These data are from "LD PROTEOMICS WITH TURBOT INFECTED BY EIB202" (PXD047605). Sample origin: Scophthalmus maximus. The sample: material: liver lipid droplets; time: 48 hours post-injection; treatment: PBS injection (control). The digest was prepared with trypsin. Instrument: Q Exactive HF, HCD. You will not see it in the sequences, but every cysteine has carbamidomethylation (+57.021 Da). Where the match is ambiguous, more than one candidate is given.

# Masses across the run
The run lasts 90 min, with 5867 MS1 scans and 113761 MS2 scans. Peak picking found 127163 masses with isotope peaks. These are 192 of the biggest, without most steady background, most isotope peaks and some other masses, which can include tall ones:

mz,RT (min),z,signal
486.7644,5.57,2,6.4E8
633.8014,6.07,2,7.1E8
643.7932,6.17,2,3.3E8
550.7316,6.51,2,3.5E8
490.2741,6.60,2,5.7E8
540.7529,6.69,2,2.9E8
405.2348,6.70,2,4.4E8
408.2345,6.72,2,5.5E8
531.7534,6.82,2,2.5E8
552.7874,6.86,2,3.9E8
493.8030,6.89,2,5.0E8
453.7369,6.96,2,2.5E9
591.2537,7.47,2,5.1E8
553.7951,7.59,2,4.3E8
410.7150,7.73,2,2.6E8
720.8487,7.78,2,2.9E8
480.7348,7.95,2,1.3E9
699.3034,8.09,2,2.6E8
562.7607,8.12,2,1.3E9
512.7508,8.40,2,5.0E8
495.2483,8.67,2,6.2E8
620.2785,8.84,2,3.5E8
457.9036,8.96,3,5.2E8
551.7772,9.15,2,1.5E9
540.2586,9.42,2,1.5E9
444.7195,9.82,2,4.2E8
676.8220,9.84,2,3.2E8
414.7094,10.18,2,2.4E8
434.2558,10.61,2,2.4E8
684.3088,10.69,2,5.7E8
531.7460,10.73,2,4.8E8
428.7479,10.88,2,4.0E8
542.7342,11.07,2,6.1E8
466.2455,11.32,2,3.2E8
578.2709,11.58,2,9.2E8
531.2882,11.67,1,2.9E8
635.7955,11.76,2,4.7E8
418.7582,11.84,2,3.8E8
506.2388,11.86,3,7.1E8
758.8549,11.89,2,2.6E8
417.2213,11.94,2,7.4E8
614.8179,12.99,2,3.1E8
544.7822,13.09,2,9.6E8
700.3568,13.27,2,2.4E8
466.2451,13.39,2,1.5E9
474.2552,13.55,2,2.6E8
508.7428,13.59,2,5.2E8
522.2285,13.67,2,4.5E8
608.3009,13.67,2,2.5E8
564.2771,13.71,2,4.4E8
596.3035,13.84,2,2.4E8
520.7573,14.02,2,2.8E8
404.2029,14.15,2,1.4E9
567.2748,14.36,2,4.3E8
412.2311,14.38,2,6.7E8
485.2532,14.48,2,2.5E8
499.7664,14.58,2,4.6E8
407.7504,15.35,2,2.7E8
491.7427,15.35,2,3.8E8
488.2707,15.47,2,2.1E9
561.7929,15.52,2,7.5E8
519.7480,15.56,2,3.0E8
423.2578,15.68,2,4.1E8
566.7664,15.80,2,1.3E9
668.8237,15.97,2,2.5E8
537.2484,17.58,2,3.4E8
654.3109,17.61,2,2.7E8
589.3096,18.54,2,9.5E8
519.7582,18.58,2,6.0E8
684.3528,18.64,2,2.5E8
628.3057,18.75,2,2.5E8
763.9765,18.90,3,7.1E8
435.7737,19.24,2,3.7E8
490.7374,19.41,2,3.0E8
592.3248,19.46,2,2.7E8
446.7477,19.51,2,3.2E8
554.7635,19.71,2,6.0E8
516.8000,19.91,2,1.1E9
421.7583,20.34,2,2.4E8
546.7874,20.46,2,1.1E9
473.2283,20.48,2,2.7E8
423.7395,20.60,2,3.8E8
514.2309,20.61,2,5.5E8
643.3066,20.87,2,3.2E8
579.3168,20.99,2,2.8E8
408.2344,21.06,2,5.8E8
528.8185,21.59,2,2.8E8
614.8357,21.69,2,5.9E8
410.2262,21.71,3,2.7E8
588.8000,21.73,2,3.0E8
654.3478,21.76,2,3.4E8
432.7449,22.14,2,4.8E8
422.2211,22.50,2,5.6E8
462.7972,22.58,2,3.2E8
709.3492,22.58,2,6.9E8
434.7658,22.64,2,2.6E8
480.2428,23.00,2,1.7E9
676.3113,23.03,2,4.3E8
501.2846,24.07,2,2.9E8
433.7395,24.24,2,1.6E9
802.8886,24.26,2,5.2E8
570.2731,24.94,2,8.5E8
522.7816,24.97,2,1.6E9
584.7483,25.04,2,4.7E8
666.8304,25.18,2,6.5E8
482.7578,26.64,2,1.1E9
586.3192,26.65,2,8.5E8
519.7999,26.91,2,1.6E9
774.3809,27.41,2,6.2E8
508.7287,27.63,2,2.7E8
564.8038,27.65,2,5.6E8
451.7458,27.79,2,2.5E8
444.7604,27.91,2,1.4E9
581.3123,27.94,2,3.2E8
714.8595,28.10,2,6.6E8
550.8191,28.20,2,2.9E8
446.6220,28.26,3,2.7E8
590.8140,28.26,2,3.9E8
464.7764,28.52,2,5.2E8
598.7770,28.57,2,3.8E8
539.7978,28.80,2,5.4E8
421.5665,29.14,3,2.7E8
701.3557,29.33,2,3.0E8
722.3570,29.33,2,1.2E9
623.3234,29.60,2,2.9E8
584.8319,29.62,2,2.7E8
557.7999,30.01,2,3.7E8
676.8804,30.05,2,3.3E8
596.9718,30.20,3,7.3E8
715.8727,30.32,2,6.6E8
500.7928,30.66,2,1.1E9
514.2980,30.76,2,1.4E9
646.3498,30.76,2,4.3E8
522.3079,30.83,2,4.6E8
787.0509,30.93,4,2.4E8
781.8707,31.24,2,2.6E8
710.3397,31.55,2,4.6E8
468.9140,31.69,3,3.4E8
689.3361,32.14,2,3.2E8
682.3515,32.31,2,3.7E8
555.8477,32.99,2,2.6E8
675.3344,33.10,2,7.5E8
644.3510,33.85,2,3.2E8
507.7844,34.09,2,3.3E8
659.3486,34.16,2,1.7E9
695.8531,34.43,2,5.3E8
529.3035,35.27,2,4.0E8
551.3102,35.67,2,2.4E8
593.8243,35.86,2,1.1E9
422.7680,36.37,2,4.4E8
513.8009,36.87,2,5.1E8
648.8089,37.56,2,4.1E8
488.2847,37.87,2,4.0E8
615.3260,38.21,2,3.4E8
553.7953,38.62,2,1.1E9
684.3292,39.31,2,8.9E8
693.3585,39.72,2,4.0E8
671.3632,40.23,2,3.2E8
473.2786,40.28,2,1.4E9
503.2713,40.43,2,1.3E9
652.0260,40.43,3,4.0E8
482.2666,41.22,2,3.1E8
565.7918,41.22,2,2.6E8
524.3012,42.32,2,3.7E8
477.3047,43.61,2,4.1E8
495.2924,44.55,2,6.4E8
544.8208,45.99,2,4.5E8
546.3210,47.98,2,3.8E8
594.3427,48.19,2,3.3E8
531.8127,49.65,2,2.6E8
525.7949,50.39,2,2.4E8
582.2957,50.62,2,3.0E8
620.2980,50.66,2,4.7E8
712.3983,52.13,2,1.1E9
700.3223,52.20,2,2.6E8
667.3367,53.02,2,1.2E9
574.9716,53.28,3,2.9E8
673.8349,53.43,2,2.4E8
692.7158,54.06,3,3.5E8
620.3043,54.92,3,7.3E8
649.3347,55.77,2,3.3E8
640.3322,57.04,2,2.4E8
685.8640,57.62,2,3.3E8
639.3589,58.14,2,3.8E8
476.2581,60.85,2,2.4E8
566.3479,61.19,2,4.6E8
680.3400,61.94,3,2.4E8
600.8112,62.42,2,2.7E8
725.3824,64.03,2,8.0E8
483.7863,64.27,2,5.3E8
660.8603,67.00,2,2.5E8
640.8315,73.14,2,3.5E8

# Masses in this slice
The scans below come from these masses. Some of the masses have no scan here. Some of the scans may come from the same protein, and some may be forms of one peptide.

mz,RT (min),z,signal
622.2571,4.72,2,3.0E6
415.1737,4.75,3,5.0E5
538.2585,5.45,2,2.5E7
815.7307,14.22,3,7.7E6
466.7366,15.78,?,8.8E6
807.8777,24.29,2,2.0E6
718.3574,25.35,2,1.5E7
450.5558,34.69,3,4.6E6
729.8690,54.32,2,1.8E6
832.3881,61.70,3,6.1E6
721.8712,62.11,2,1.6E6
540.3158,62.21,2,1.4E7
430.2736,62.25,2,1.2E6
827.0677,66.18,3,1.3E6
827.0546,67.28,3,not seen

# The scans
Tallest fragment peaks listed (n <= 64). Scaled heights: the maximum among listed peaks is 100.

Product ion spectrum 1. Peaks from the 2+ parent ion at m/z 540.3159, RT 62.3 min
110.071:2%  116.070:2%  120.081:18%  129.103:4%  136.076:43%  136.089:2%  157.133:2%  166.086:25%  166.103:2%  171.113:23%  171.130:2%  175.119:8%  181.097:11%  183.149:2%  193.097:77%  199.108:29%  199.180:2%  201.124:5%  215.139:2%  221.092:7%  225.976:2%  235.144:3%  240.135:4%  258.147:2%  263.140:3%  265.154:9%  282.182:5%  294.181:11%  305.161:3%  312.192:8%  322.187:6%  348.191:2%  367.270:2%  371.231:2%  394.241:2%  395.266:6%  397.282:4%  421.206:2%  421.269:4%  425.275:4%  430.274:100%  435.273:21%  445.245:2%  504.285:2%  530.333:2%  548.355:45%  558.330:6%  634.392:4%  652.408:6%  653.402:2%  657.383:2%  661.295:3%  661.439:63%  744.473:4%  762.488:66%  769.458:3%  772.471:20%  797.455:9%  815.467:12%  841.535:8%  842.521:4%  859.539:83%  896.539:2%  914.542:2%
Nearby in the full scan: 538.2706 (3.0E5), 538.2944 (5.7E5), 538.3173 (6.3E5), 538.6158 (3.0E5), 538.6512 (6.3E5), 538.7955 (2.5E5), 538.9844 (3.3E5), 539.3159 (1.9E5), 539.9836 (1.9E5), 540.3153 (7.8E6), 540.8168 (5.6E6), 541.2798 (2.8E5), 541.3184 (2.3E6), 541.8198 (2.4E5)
Candidates: {"GYPTLIIFR": 0.99}
From: Thioredoxin domain-containing protein 5 (SMAX5B_001991, A0A2U9CW52)
Annotation: [(120.08, "F immonium"), (136.08, "Y immonium"), (171.11, "internal PT-28"), (175.12, "y1"), (181.10, "internal PT-18"), (193.10, "a2"), (199.11, "internal PT"), (215.14, "internal TL"), (221.09, "b2"), (294.18, "internal PTL-18"), (305.16, "y2-17"), (312.19, "internal PTL"), (322.19, "y2"), (421.27, "y7-18^2"), (425.28, "internal PTLI"), (430.27, "y7^2"), (435.27, "y3"), (548.36, "y4"), (661.44, "y5"), (744.47, "y6-18"), (762.49, "y6"), (841.54, "y7-18"), (842.52, "y7-17"), (859.54, "y7")]

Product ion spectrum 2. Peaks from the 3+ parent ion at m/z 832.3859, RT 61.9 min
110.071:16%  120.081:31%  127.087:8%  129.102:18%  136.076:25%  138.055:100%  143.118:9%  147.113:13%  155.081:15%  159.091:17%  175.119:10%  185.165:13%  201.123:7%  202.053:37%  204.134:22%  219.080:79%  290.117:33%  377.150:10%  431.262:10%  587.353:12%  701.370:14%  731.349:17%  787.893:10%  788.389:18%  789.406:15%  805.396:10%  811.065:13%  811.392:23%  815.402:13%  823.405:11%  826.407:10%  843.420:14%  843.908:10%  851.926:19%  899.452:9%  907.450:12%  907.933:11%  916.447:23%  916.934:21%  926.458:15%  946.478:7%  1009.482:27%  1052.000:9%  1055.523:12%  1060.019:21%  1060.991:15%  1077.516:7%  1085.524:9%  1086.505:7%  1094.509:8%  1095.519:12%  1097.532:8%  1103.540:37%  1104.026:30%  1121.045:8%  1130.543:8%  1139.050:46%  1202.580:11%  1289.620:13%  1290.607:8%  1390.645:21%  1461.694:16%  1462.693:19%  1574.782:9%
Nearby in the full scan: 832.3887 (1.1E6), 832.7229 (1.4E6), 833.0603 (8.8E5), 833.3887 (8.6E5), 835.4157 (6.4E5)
Candidates: {"AM[+15.9949]ASTWEQLATSFEHSDGVNIGK": 0.99}
From: Thioredoxin domain-containing protein 5 (SMAX5B_001991, A0A2U9CW52)
Annotation: [(110.07, "H immonium"), (120.08, "F immonium"), (129.10, "y1-18"), (147.11, "y1"), (155.08, "b2-64"), (159.09, "W immonium"), (204.13, "y2"), (219.08, "b2"), (290.12, "b3"), (377.15, "b4"), (431.26, "y4"), (587.35, "y6"), (731.35, "y14^2"), (787.89, "y15^2"), (788.39, "y15^2 M+1"), (789.41, "y8"), (843.42, "y16-17^2"), (851.93, "y16^2"), (907.45, "y17-18^2"), (907.93, "y17-17^2"), (916.45, "y17^2"), (926.46, "y9"), (1009.48, "y18^2"), (1055.52, "y10"), (1060.02, "y19^2"), (1094.51, "y20-18^2"), (1103.54, "y20^2"), (1130.54, "y21-17^2"), (1139.05, "y21^2"), (1202.58, "y11"), (1289.62, "y12"), (1390.65, "y13"), (1461.69, "y14"), (1462.69, "y14 M+1"), (1574.78, "y15")]

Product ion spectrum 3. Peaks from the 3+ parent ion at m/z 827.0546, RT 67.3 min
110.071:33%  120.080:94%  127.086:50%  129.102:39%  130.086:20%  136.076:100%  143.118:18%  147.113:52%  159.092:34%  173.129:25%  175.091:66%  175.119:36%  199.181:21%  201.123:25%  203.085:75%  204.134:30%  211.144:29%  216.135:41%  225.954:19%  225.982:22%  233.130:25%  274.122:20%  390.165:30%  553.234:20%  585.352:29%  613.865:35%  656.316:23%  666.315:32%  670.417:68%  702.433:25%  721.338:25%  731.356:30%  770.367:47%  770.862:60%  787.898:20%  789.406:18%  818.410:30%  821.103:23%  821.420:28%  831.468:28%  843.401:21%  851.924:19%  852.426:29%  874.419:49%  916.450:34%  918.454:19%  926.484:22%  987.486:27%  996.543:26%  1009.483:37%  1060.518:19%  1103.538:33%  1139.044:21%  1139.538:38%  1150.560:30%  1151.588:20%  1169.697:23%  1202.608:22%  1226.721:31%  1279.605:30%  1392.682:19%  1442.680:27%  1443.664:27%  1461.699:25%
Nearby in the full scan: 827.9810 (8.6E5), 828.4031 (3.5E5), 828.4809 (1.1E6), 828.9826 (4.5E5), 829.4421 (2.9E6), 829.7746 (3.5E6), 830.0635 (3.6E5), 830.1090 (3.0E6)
Compared with scan 2, the neutral mass is about 15.99 Da lighter. The peaks in common include that scan's y14, y14^2, y15^2, y16^2, y17^2, y18^2, y20^2 and y21^2. Moved by the same mass: scan 2's b2 to 203.09, b3 to 274.12.
Candidates: {"AMASTWEQLATSFEHSDGVNIGK": 0.99}
From: Thioredoxin domain-containing protein 5 (SMAX5B_001991, A0A2U9CW52)
Annotation: [(110.07, "H immonium"), (120.08, "F immonium"), (129.10, "y1-18"), (130.09, "y1-17"), (147.11, "y1"), (159.09, "W immonium"), (175.09, "a2"), (203.09, "b2"), (204.13, "y2"), (216.14, "y4^2"), (274.12, "b3"), (731.36, "y14^2"), (787.90, "y15^2"), (789.41, "y8"), (843.40, "y16-17^2"), (851.92, "y16^2"), (852.43, "y16^2 M+1"), (916.45, "y17^2"), (926.48, "y9"), (1009.48, "y18^2"), (1103.54, "y20^2"), (1139.04, "y21^2"), (1139.54, "y21^2 M+1"), (1461.70, "y14")]

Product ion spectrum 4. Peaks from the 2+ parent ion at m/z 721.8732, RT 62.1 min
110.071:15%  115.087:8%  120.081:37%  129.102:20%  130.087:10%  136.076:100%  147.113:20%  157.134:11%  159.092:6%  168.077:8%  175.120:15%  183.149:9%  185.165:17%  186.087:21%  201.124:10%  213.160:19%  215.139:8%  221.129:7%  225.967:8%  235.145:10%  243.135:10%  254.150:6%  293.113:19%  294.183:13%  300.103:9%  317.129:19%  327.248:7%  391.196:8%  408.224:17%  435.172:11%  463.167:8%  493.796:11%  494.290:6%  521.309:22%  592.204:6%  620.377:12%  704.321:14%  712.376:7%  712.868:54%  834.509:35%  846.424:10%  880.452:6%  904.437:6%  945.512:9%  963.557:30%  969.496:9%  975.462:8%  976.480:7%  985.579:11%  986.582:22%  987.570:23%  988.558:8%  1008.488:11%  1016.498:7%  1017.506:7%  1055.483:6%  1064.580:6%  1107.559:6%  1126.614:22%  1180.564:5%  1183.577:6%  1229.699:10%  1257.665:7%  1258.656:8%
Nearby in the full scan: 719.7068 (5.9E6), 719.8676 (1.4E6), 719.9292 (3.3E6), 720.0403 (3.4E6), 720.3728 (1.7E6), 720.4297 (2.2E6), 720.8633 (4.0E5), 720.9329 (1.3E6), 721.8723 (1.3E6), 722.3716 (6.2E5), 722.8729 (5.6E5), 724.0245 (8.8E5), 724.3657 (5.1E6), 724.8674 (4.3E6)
Candidates: {"QGMYELTVLNFK": 0.99}
From: Thioredoxin domain-containing protein 5 (SMAX5B_001991, A0A2U9CW52)
Annotation: [(120.08, "F immonium"), (129.10, "y1-18"), (130.09, "y1-17"), (136.08, "Y immonium"), (147.11, "y1"), (168.08, "b2-18"), (185.17, "internal VL-28"), (186.09, "b2"), (201.12, "internal TV"), (213.16, "internal VL"), (215.14, "internal LT"), (243.14, "internal EL"), (293.11, "internal YE"), (294.18, "y2"), (300.10, "b3-17"), (317.13, "b3"), (391.20, "y3-17"), (408.22, "y3"), (463.17, "b4-17"), (521.31, "y4"), (592.20, "b5-17"), (620.38, "y5"), (712.87, "precursor-18^2"), (834.51, "y7"), (963.56, "y8"), (1017.51, "b9-18"), (1126.61, "y9"), (1257.67, "y10")]

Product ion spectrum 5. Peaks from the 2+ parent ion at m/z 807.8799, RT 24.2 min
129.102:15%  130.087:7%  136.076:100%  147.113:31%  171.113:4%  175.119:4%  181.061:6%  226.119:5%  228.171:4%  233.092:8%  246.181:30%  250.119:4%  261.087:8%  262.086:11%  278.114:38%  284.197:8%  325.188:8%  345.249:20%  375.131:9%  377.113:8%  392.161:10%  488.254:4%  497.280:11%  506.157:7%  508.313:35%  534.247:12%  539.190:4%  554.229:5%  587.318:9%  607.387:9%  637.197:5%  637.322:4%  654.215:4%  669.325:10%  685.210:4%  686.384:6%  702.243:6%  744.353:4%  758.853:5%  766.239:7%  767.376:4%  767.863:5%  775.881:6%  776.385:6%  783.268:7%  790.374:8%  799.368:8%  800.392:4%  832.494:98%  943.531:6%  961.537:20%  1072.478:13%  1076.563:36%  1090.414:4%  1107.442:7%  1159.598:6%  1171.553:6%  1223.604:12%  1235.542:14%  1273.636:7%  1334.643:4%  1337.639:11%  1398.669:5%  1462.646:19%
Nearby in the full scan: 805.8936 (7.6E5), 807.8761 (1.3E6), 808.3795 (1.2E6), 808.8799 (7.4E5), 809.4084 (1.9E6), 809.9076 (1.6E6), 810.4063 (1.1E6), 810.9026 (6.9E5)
Candidates: {"YNNM[+15.9949]DEPQVYVVK": 0.99}
From: Thioredoxin domain-containing protein 5 (SMAX5B_001991, A0A2U9CW52)
Annotation: [(129.10, "y1-18"), (130.09, "y1-17"), (136.08, "Y immonium"), (147.11, "y1"), (226.12, "internal PQ"), (228.17, "y2-18"), (246.18, "y2"), (250.12, "a2"), (261.09, "b2-17"), (262.09, "internal NM[+15.9949]"), (278.11, "b2"), (325.19, "internal PQV"), (345.25, "y3"), (375.13, "b3-17"), (377.11, "internal NM[+15.9949]D"), (392.16, "b3"), (488.25, "internal PQVY"), (506.16, "internal NM[+15.9949]DE"), (508.31, "y4"), (539.19, "b4"), (587.32, "internal PQVYV"), (607.39, "y5"), (637.20, "b5-17"), (637.32, "y11-64^2"), (654.22, "b5"), (669.33, "y11^2"), (686.38, "internal PQVYVV"), (766.24, "b6-17"), (775.88, "precursor-64^2"), (776.39, "precursor-64^2 M+1"), (783.27, "b6"), (799.37, "precursor-17^2"), (832.49, "y7"), (943.53, "y8-18"), (961.54, "y8"), (1076.56, "y9"), (1090.41, "b9-17"), (1107.44, "b9"), (1159.60, "y10-64"), (1223.60, "y10"), (1273.64, "y11-64"), (1337.64, "y11")]

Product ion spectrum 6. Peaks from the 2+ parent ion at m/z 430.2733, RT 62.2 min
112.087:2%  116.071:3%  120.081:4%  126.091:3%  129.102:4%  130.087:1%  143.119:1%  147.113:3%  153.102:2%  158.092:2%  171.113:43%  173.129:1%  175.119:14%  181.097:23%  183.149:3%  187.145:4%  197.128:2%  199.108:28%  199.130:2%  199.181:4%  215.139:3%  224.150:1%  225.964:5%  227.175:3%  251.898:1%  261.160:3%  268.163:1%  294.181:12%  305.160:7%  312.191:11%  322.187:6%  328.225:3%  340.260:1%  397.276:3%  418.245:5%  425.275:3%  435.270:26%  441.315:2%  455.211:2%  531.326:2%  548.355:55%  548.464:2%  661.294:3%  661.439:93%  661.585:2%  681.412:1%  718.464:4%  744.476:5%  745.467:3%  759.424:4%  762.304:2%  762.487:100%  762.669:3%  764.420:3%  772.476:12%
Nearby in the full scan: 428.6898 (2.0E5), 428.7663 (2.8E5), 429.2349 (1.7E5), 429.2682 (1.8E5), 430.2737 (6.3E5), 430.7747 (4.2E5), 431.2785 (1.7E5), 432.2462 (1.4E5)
Compared with scan 1, this peptide measures about 220.09 Da lighter. Shared peaks include scan 1's y1, y2, y3, y4, y5 and y6.
Candidates: {"PTLIIFR": 0.95}
From: Thioredoxin domain-containing protein 5 (SMAX5B_001991, A0A2U9CW52)
Annotation: [(112.09, "R-17 immonium"), (120.08, "F immonium"), (158.09, "y1-17"), (171.11, "a2"), (175.12, "y1"), (181.10, "b2-18"), (187.15, "internal TL-28"), (197.13, "internal TL-18"), (199.11, "b2"), (199.18, "internal LI-28"), (215.14, "internal TL"), (227.18, "internal LI"), (261.16, "internal IF"), (294.18, "b3-18"), (305.16, "y2-17"), (312.19, "b3"), (322.19, "y2"), (328.23, "internal TLI"), (340.26, "internal LII"), (418.25, "y3-17"), (425.28, "b4"), (435.27, "y3"), (531.33, "y4-17"), (548.36, "y4"), (661.44, "y5"), (744.48, "y6-18"), (745.47, "y6-17"), (762.49, "y6")]

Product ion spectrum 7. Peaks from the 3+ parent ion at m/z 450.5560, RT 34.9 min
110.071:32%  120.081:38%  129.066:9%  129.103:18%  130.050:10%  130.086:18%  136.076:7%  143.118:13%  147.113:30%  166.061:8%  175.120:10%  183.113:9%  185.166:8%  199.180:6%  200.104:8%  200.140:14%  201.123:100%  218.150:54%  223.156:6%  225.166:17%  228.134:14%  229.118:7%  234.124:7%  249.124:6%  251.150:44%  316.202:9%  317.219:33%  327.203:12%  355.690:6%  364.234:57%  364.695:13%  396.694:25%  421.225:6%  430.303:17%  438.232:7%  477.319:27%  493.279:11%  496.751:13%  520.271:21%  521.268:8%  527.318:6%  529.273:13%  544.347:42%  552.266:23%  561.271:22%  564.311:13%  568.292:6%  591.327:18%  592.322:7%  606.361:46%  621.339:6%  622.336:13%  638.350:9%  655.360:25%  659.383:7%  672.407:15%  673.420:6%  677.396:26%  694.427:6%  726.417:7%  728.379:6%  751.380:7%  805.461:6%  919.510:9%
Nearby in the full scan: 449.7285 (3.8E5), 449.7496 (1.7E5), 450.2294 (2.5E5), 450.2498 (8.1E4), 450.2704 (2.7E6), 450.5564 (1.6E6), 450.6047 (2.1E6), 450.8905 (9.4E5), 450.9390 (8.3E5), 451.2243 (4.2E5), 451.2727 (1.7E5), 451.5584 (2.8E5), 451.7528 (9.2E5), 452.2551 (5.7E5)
Candidates: {"DLESLHSFVM[+15.9949]R": 0.99}
From: Thioredoxin domain-containing protein 5 (SMAX5B_001991, A0A2U9CW52)
Annotation: [(110.07, "H immonium"), (120.08, "F immonium"), (175.12, "y1"), (201.12, "a2"), (229.12, "b2"), (364.70, "y6-64^2"), (396.69, "y6^2"), (421.23, "y3"), (496.75, "y8^2"), (529.27, "y9-64^2"), (552.27, "y9-18^2"), (561.27, "y9^2"), (568.29, "y4"), (591.33, "y5-64"), (728.38, "y6-64")]
Likely co-fragmented peptide: IHLLEAQNLVAK, 3+, precursor 450.27. Ions: y1 147.11, y2 218.15, b2 251.15, y3 317.22, b3 364.23, y4 430.30, b4 477.32, y5 544.35, b5 606.36, y6 672.41, b6 677.40

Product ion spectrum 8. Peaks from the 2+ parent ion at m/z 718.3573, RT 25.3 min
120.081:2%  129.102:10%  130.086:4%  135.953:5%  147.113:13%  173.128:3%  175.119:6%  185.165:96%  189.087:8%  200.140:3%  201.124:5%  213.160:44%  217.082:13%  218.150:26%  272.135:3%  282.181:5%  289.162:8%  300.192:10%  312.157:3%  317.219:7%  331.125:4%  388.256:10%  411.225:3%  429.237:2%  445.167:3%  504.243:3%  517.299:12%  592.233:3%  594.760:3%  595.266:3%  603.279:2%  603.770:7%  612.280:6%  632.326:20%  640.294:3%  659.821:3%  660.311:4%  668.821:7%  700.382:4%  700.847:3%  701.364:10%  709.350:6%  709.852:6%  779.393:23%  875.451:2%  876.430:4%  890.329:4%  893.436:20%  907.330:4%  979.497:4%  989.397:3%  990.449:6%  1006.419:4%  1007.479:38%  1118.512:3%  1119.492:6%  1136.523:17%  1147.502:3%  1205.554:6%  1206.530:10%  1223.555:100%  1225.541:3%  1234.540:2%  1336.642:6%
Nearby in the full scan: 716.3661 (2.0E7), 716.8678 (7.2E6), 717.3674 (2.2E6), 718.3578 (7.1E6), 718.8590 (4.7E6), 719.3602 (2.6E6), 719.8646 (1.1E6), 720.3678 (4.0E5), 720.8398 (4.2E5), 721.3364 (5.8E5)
Candidates: {"VLSENNFDEAVAK": 0.99}
From: Thioredoxin domain-containing protein 5 (SMAX5B_001991, A0A2U9CW52)
Annotation: [(120.08, "F immonium"), (129.10, "y1-18"), (130.09, "y1-17"), (147.11, "y1"), (185.17, "a2"), (189.09, "internal SE-28"), (200.14, "y2-18"), (201.12, "y2-17"), (213.16, "b2"), (217.08, "internal SE"), (218.15, "y2"), (282.18, "b3-18"), (300.19, "b3"), (317.22, "y3"), (331.13, "internal SEN"), (388.26, "y4"), (411.23, "b4-18"), (429.24, "b4"), (445.17, "internal SENN"), (504.24, "y9^2"), (517.30, "y5"), (603.28, "y11-18^2"), (603.77, "y11-17^2"), (612.28, "y11^2"), (632.33, "y6"), (640.29, "b6-17"), (659.82, "y12-18^2"), (660.31, "y12-17^2"), (668.82, "y12^2"), (709.35, "precursor-18^2"), (709.85, "precursor-18^2 M+1"), (779.39, "y7"), (893.44, "y8"), (990.45, "y9-17"), (1007.48, "y9"), (1118.51, "y10-18"), (1119.49, "b10"), (1136.52, "y10"), (1205.55, "y11-18"), (1206.53, "y11-17"), (1223.56, "y11"), (1336.64, "y12")]

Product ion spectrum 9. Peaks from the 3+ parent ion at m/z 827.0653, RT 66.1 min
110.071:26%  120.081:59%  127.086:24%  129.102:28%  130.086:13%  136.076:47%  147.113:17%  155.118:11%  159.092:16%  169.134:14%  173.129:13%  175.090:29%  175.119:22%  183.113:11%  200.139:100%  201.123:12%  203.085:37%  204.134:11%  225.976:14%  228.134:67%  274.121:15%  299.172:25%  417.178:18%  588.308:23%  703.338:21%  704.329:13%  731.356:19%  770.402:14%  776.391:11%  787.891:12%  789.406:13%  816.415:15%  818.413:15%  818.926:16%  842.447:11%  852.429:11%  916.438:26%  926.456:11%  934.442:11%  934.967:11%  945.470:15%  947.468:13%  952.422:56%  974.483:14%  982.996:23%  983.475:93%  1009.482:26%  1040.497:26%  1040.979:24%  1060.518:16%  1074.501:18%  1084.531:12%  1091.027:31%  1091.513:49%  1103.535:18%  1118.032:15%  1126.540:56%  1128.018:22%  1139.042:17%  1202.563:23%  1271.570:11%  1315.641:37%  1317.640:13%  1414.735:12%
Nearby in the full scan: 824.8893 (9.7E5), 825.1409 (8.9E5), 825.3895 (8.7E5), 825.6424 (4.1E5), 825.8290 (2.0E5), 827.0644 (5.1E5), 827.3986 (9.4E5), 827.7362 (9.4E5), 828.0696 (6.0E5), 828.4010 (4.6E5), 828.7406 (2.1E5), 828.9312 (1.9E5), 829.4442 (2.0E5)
Same precursor as scan 3. Recurring here: scan 3's y2, y8, y14^2, y15^2, y17^2, y18^2, y20^2 and y21^2.
Candidates: {"AMASTWEQLATSFEHSDGVNIGK": 0.90}
From: Thioredoxin domain-containing protein 5 (SMAX5B_001991, A0A2U9CW52)
Annotation: [(110.07, "H immonium"), (120.08, "F immonium"), (129.10, "y1-18"), (130.09, "y1-17"), (147.11, "y1"), (159.09, "W immonium"), (175.09, "a2"), (203.09, "b2"), (204.13, "y2"), (274.12, "b3"), (417.18, "internal TWE"), (731.36, "y14^2"), (787.89, "y15^2"), (789.41, "y8"), (916.44, "y17^2"), (926.46, "y9"), (1009.48, "y18^2"), (1103.54, "y20^2"), (1139.04, "y21^2"), (1202.56, "y11")]

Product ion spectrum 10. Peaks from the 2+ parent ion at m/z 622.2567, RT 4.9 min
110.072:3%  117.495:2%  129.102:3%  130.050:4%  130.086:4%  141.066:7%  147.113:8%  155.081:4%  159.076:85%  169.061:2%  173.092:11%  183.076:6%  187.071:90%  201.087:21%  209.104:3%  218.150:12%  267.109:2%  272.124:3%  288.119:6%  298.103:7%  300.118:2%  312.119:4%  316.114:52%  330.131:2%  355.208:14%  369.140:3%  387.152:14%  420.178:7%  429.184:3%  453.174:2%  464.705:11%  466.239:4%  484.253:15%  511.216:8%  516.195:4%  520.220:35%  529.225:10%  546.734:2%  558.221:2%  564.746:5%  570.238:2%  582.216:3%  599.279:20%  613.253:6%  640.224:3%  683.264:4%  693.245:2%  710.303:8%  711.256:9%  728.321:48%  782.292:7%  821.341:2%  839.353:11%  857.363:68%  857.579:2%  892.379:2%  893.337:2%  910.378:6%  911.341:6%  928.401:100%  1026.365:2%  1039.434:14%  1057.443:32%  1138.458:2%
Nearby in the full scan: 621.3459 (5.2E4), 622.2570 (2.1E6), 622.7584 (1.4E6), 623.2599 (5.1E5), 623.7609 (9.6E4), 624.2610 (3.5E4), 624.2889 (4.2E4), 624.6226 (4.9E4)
Candidates: {"DAEAEEDEHAK": 0.99}
From: Thioredoxin domain-containing protein 5 (SMAX5B_001991, A0A2U9CW52)
Annotation: [(110.07, "H immonium"), (129.10, "y1-18"), (130.09, "y1-17"), (147.11, "y1"), (159.08, "a2"), (169.06, "b2-18"), (173.09, "internal AE-28"), (183.08, "internal AE-18"), (187.07, "b2"), (201.09, "internal AE"), (209.10, "internal HA"), (218.15, "y2"), (267.11, "internal EH"), (272.12, "internal AEA"), (288.12, "a3"), (298.10, "b3-18"), (312.12, "internal EAE-18"), (316.11, "b3"), (330.13, "internal EAE"), (355.21, "y3"), (369.14, "b4-18"), (387.15, "b4"), (420.18, "y7-18^2"), (429.18, "y7^2"), (453.17, "internal DEHA"), (464.71, "y8^2"), (466.24, "y4-18"), (484.25, "y4"), (516.20, "b5"), (520.22, "y9-18^2"), (529.23, "y9^2"), (564.75, "y10^2"), (599.28, "y5"), (613.25, "precursor-18^2"), (728.32, "y6"), (839.35, "y7-18"), (857.36, "y7"), (928.40, "y8"), (1026.37, "b9"), (1039.43, "y9-18"), (1057.44, "y9")]

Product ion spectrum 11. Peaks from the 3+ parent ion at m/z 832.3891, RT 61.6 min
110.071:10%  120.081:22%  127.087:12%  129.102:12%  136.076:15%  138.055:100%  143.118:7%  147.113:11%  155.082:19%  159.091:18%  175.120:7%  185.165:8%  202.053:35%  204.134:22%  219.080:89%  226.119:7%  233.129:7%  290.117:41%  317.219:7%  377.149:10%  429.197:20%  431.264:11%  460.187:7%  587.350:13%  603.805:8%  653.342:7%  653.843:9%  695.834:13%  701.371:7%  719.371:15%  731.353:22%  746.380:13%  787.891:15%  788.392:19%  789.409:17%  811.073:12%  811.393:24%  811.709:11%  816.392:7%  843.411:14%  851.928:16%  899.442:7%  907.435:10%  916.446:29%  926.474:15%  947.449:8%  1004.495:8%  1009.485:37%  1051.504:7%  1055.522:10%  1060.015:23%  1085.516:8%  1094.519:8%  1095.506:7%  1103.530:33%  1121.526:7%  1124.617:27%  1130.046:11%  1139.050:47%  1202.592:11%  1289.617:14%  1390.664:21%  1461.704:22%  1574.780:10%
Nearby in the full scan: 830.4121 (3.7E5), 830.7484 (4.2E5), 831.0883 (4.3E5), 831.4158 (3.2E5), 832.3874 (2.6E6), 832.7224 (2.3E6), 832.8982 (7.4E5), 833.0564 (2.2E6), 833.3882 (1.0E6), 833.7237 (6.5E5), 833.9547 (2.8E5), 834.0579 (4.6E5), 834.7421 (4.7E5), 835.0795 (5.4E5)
The same precursor as scan 2 and at about the same time. Shared peaks include scan 2's y15, y15^2, y16^2, y17^2, y18^2, y19^2, y20^2 and y21^2.
Candidates: {"AM[+15.9949]ASTWEQLATSFEHSDGVNIGK": 0.99}
From: Thioredoxin domain-containing protein 5 (SMAX5B_001991, A0A2U9CW52)
Annotation: [(110.07, "H immonium"), (120.08, "F immonium"), (129.10, "y1-18"), (147.11, "y1"), (155.08, "b2-64"), (159.09, "W immonium"), (204.13, "y2"), (219.08, "b2"), (226.12, "b3-64"), (290.12, "b3"), (317.22, "y3"), (377.15, "b4"), (431.26, "y4"), (460.19, "b5-18"), (587.35, "y6"), (695.83, "y13^2"), (731.35, "y14^2"), (787.89, "y15^2"), (788.39, "y15^2 M+1"), (789.41, "y8"), (843.41, "y16-17^2"), (851.93, "y16^2"), (907.44, "y17-18^2"), (916.45, "y17^2"), (926.47, "y9"), (1009.49, "y18^2"), (1051.50, "y19-17^2"), (1055.52, "y10"), (1060.02, "y19^2"), (1094.52, "y20-18^2"), (1103.53, "y20^2"), (1130.05, "y21-18^2"), (1139.05, "y21^2"), (1202.59, "y11"), (1289.62, "y12"), (1390.66, "y13"), (1461.70, "y14"), (1574.78, "y15")]

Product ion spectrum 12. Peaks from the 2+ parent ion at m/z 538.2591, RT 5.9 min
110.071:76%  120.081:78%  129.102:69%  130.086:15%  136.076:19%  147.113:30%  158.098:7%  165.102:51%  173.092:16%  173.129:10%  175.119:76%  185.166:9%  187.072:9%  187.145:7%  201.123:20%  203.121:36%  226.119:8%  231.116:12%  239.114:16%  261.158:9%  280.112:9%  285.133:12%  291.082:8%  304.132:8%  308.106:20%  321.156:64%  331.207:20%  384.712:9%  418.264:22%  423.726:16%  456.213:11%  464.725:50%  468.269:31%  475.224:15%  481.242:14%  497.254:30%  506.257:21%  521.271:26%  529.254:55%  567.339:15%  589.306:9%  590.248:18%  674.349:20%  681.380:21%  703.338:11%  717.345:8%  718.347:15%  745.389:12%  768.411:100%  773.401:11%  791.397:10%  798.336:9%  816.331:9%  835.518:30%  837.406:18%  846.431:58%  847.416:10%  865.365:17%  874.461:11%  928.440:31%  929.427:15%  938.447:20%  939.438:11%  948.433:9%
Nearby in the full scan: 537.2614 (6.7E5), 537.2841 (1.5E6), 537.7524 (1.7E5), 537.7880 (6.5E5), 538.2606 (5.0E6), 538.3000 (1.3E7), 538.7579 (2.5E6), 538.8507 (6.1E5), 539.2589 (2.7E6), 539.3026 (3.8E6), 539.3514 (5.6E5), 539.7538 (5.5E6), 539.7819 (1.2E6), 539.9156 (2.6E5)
Candidates: {"FCSNVHGVR": 0.99}
From: Thioredoxin domain-containing protein 5 (SMAX5B_001991, A0A2U9CW52)
Annotation: [(110.07, "H immonium"), (120.08, "F immonium"), (175.12, "y1"), (280.11, "a2"), (308.11, "b2"), (331.21, "y3"), (384.71, "y7^2"), (456.21, "y8-17^2"), (464.73, "y8^2"), (468.27, "y4"), (529.25, "precursor-18^2"), (567.34, "y5"), (681.38, "y6"), (768.41, "y7"), (928.44, "y8")]

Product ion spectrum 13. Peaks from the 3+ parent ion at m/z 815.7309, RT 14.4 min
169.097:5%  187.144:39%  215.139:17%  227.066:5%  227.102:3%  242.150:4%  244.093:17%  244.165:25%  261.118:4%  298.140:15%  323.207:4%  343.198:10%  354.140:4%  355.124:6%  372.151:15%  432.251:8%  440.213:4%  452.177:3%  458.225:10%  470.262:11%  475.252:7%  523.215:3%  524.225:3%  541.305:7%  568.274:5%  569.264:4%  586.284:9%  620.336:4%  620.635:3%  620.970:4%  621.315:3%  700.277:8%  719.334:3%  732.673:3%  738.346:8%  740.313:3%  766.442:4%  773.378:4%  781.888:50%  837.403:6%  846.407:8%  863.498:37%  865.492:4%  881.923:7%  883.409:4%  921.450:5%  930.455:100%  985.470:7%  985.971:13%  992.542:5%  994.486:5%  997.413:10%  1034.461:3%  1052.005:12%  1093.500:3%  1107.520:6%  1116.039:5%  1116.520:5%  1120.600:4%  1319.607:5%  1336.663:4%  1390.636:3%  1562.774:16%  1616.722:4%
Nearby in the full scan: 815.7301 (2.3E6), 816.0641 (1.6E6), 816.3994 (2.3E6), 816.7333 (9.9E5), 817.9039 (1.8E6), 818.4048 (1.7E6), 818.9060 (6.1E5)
Candidates: {"TLQDQPAEPESEQEPPKAPEPK": 0.99}
From: Thioredoxin domain-containing protein 5 (SMAX5B_001991, A0A2U9CW52)
Annotation: [(169.10, "internal PA"), (187.14, "a2"), (215.14, "b2"), (227.10, "internal EP"), (242.15, "internal LQ"), (244.09, "internal QD"), (244.17, "y2"), (298.14, "internal PAE"), (323.21, "internal PPK"), (343.20, "b3"), (372.15, "internal QDQ"), (432.25, "y8^2"), (440.21, "b4-18"), (458.23, "b4"), (470.26, "y4"), (541.31, "y5"), (568.27, "b5-18"), (586.28, "b5"), (620.34, "internal PPKAPE"), (700.28, "internal PESEQE"), (766.44, "y7"), (773.38, "y14-17^2"), (781.89, "y14^2"), (837.40, "y15-18^2"), (846.41, "y15^2"), (863.50, "y8"), (881.92, "y16^2"), (883.41, "b8"), (921.45, "y17-18^2"), (930.46, "y17^2"), (985.47, "y18-18^2"), (985.97, "y18-17^2"), (992.54, "y9"), (994.49, "y18^2"), (1052.01, "y19^2"), (1107.52, "y20-17^2"), (1116.04, "y20^2"), (1120.60, "y10"), (1336.66, "y12"), (1562.77, "y14")]

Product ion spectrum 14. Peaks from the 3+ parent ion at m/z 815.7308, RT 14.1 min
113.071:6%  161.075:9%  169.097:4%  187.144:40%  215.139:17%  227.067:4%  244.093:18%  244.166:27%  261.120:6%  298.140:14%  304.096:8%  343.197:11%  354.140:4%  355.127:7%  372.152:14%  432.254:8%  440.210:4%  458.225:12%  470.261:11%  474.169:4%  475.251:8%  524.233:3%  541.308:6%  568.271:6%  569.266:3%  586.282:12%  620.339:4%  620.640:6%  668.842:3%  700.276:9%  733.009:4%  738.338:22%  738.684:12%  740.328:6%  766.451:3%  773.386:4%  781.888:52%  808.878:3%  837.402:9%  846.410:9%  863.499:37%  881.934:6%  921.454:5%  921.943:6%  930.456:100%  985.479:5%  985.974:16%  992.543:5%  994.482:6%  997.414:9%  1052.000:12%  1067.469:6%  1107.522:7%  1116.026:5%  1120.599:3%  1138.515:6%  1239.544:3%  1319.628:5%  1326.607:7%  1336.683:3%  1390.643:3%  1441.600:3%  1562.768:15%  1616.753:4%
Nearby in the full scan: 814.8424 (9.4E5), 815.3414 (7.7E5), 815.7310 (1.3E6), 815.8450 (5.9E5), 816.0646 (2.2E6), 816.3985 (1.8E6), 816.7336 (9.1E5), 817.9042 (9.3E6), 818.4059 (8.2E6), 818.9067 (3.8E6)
The same precursor as scan 13 and at about the same time. Shared peaks include scan 13's y14, y14^2, y15^2, y16^2, y17^2, y18^2, y19^2 and y20^2.
Candidates: {"TLQDQPAEPESEQEPPKAPEPK": 0.99}
From: Thioredoxin domain-containing protein 5 (SMAX5B_001991, A0A2U9CW52)
Annotation: [(169.10, "internal PA"), (187.14, "a2"), (215.14, "b2"), (244.09, "internal QD"), (244.17, "y2"), (298.14, "internal PAE"), (343.20, "b3"), (372.15, "internal QDQ"), (432.25, "y8^2"), (440.21, "b4-18"), (458.23, "b4"), (470.26, "y4"), (524.23, "internal PAEPE"), (568.27, "b5-18"), (586.28, "b5"), (620.34, "internal PPKAPE"), (668.84, "y12^2"), (700.28, "internal PESEQE"), (766.45, "y7"), (781.89, "y14^2"), (837.40, "y15-18^2"), (846.41, "y15^2"), (863.50, "y8"), (881.93, "y16^2"), (921.45, "y17-18^2"), (921.94, "y17-17^2"), (930.46, "y17^2"), (985.48, "y18-18^2"), (985.97, "y18-17^2"), (992.54, "y9"), (994.48, "y18^2"), (1052.00, "y19^2"), (1107.52, "y20-17^2"), (1116.03, "y20^2"), (1120.60, "y10"), (1336.68, "y12"), (1562.77, "y14")]

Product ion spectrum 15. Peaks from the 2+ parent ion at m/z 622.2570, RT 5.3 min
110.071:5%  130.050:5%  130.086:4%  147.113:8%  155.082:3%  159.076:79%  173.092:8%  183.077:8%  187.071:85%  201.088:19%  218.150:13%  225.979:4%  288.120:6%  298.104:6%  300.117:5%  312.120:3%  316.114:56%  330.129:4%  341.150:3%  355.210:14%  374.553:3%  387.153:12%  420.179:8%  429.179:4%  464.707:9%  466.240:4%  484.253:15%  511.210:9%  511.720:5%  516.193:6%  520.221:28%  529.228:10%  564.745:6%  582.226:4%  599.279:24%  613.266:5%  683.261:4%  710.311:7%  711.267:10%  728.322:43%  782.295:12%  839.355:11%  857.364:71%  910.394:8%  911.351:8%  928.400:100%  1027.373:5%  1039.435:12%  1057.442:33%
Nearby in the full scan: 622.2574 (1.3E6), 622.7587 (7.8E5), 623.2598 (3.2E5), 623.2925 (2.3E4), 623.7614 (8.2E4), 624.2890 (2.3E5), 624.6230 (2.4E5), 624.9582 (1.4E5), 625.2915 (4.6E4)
Same precursor as scan 10 and at about the same time. The peaks in common include scan 10's y5, y6, y7, y8, y8^2, y9, y9^2 and y10^2.
Candidates: {"DAEAEEDEHAK": 0.99}
From: Thioredoxin domain-containing protein 5 (SMAX5B_001991, A0A2U9CW52)
Annotation: [(110.07, "H immonium"), (130.09, "y1-17"), (147.11, "y1"), (159.08, "a2"), (173.09, "internal AE-28"), (183.08, "internal AE-18"), (187.07, "b2"), (201.09, "internal AE"), (218.15, "y2"), (288.12, "a3"), (298.10, "b3-18"), (312.12, "internal EAE-18"), (316.11, "b3"), (330.13, "internal EAE"), (355.21, "y3"), (387.15, "b4"), (420.18, "y7-18^2"), (464.71, "y8^2"), (466.24, "y4-18"), (484.25, "y4"), (516.19, "b5"), (520.22, "y9-18^2"), (529.23, "y9^2"), (564.75, "y10^2"), (599.28, "y5"), (710.31, "y6-18"), (728.32, "y6"), (839.36, "y7-18"), (857.36, "y7"), (910.39, "y8-18"), (928.40, "y8"), (1039.44, "y9-18"), (1057.44, "y9")]

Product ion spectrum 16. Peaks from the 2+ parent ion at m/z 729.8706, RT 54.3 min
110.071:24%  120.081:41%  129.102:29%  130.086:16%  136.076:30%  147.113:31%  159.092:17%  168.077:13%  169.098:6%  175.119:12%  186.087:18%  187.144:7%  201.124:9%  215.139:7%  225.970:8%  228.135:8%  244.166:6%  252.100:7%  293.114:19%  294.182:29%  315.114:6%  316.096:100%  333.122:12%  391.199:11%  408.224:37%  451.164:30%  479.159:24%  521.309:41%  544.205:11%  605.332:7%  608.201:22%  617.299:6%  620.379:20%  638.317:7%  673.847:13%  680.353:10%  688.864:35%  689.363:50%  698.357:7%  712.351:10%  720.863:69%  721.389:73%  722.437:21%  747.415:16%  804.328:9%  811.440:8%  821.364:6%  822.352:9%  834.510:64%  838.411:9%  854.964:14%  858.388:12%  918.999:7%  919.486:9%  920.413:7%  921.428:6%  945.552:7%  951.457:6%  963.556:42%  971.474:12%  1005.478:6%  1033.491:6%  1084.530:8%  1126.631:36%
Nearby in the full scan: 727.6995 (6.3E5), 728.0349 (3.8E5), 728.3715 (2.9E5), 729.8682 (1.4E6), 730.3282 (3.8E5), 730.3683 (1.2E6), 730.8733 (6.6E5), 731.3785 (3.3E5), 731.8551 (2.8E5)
Compared with scan 4, the neutral mass is about 15.99 Da heavier. Recurring here: that scan's y1, y2, y3, y4, y5, y7, y8 and y9. Shifted by that mass: that scan's b3 to 333.12.
Candidates: {"QGM[+15.9949]YELTVLNFK": 0.99}
From: Thioredoxin domain-containing protein 5 (SMAX5B_001991, A0A2U9CW52)
Annotation: [(120.08, "F immonium"), (129.10, "y1-18"), (130.09, "y1-17"), (136.08, "Y immonium"), (147.11, "y1"), (168.08, "b2-18"), (186.09, "b2"), (187.14, "internal LT-28"), (201.12, "internal TV"), (215.14, "internal LT"), (228.14, "internal LN"), (293.11, "internal YE"), (294.18, "y2"), (315.11, "b3-18"), (316.10, "b3-17"), (333.12, "b3"), (391.20, "y3-17"), (408.22, "y3"), (479.16, "b4-17"), (521.31, "y4"), (608.20, "b5-17"), (620.38, "y5"), (720.86, "precursor-18^2"), (821.36, "b7-18"), (834.51, "y7"), (920.41, "b8-18"), (945.55, "y8-18"), (963.56, "y8"), (1033.49, "b9-18"), (1126.63, "y9")]

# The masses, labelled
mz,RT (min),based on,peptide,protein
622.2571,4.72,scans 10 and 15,DAEAEEDEHAK,Thioredoxin domain-containing protein 5 (A0A2U9CW52)
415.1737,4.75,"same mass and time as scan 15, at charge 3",DAEAEEDEHAK,Thioredoxin domain-containing protein 5 (A0A2U9CW52)
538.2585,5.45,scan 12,FCSNVHGVR,Thioredoxin domain-containing protein 5 (A0A2U9CW52)
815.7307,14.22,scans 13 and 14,TLQDQPAEPESEQEPPKAPEPK,Thioredoxin domain-containing protein 5 (A0A2U9CW52)
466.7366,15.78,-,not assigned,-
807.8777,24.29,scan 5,YNNM[+15.9949]DEPQVYVVK,Thioredoxin domain-containing protein 5 (A0A2U9CW52)
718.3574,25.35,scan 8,VLSENNFDEAVAK,Thioredoxin domain-containing protein 5 (A0A2U9CW52)
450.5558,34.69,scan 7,DLESLHSFVM[+15.9949]R,Thioredoxin domain-containing protein 5 (A0A2U9CW52)
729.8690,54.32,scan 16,QGM[+15.9949]YELTVLNFK,Thioredoxin domain-containing protein 5 (A0A2U9CW52)
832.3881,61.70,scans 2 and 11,AM[+15.9949]ASTWEQLATSFEHSDGVNIGK,Thioredoxin domain-containing protein 5 (A0A2U9CW52)
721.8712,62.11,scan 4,QGMYELTVLNFK,Thioredoxin domain-containing protein 5 (A0A2U9CW52)
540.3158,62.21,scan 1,GYPTLIIFR,Thioredoxin domain-containing protein 5 (A0A2U9CW52)
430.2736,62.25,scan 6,PTLIIFR,Thioredoxin domain-containing protein 5 (A0A2U9CW52)
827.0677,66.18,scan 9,AMASTWEQLATSFEHSDGVNIGK,Thioredoxin domain-containing protein 5 (A0A2U9CW52)
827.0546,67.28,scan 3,AMASTWEQLATSFEHSDGVNIGK,Thioredoxin domain-containing protein 5 (A0A2U9CW52)

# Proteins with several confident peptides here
- Scans 1, 2, 3, 4, 5, 6, 7, 8, 9, 10, 11, 12, 13, 14, 15 and 16: 10 peptides of Thioredoxin domain-containing protein 5 (SMAX5B_001991, A0A2U9CW52). These scans cover residues 65-75, 118-130, 139-147, 180-213, 235-257, 342-354, 411-419 and 432-442 of its 448 residues.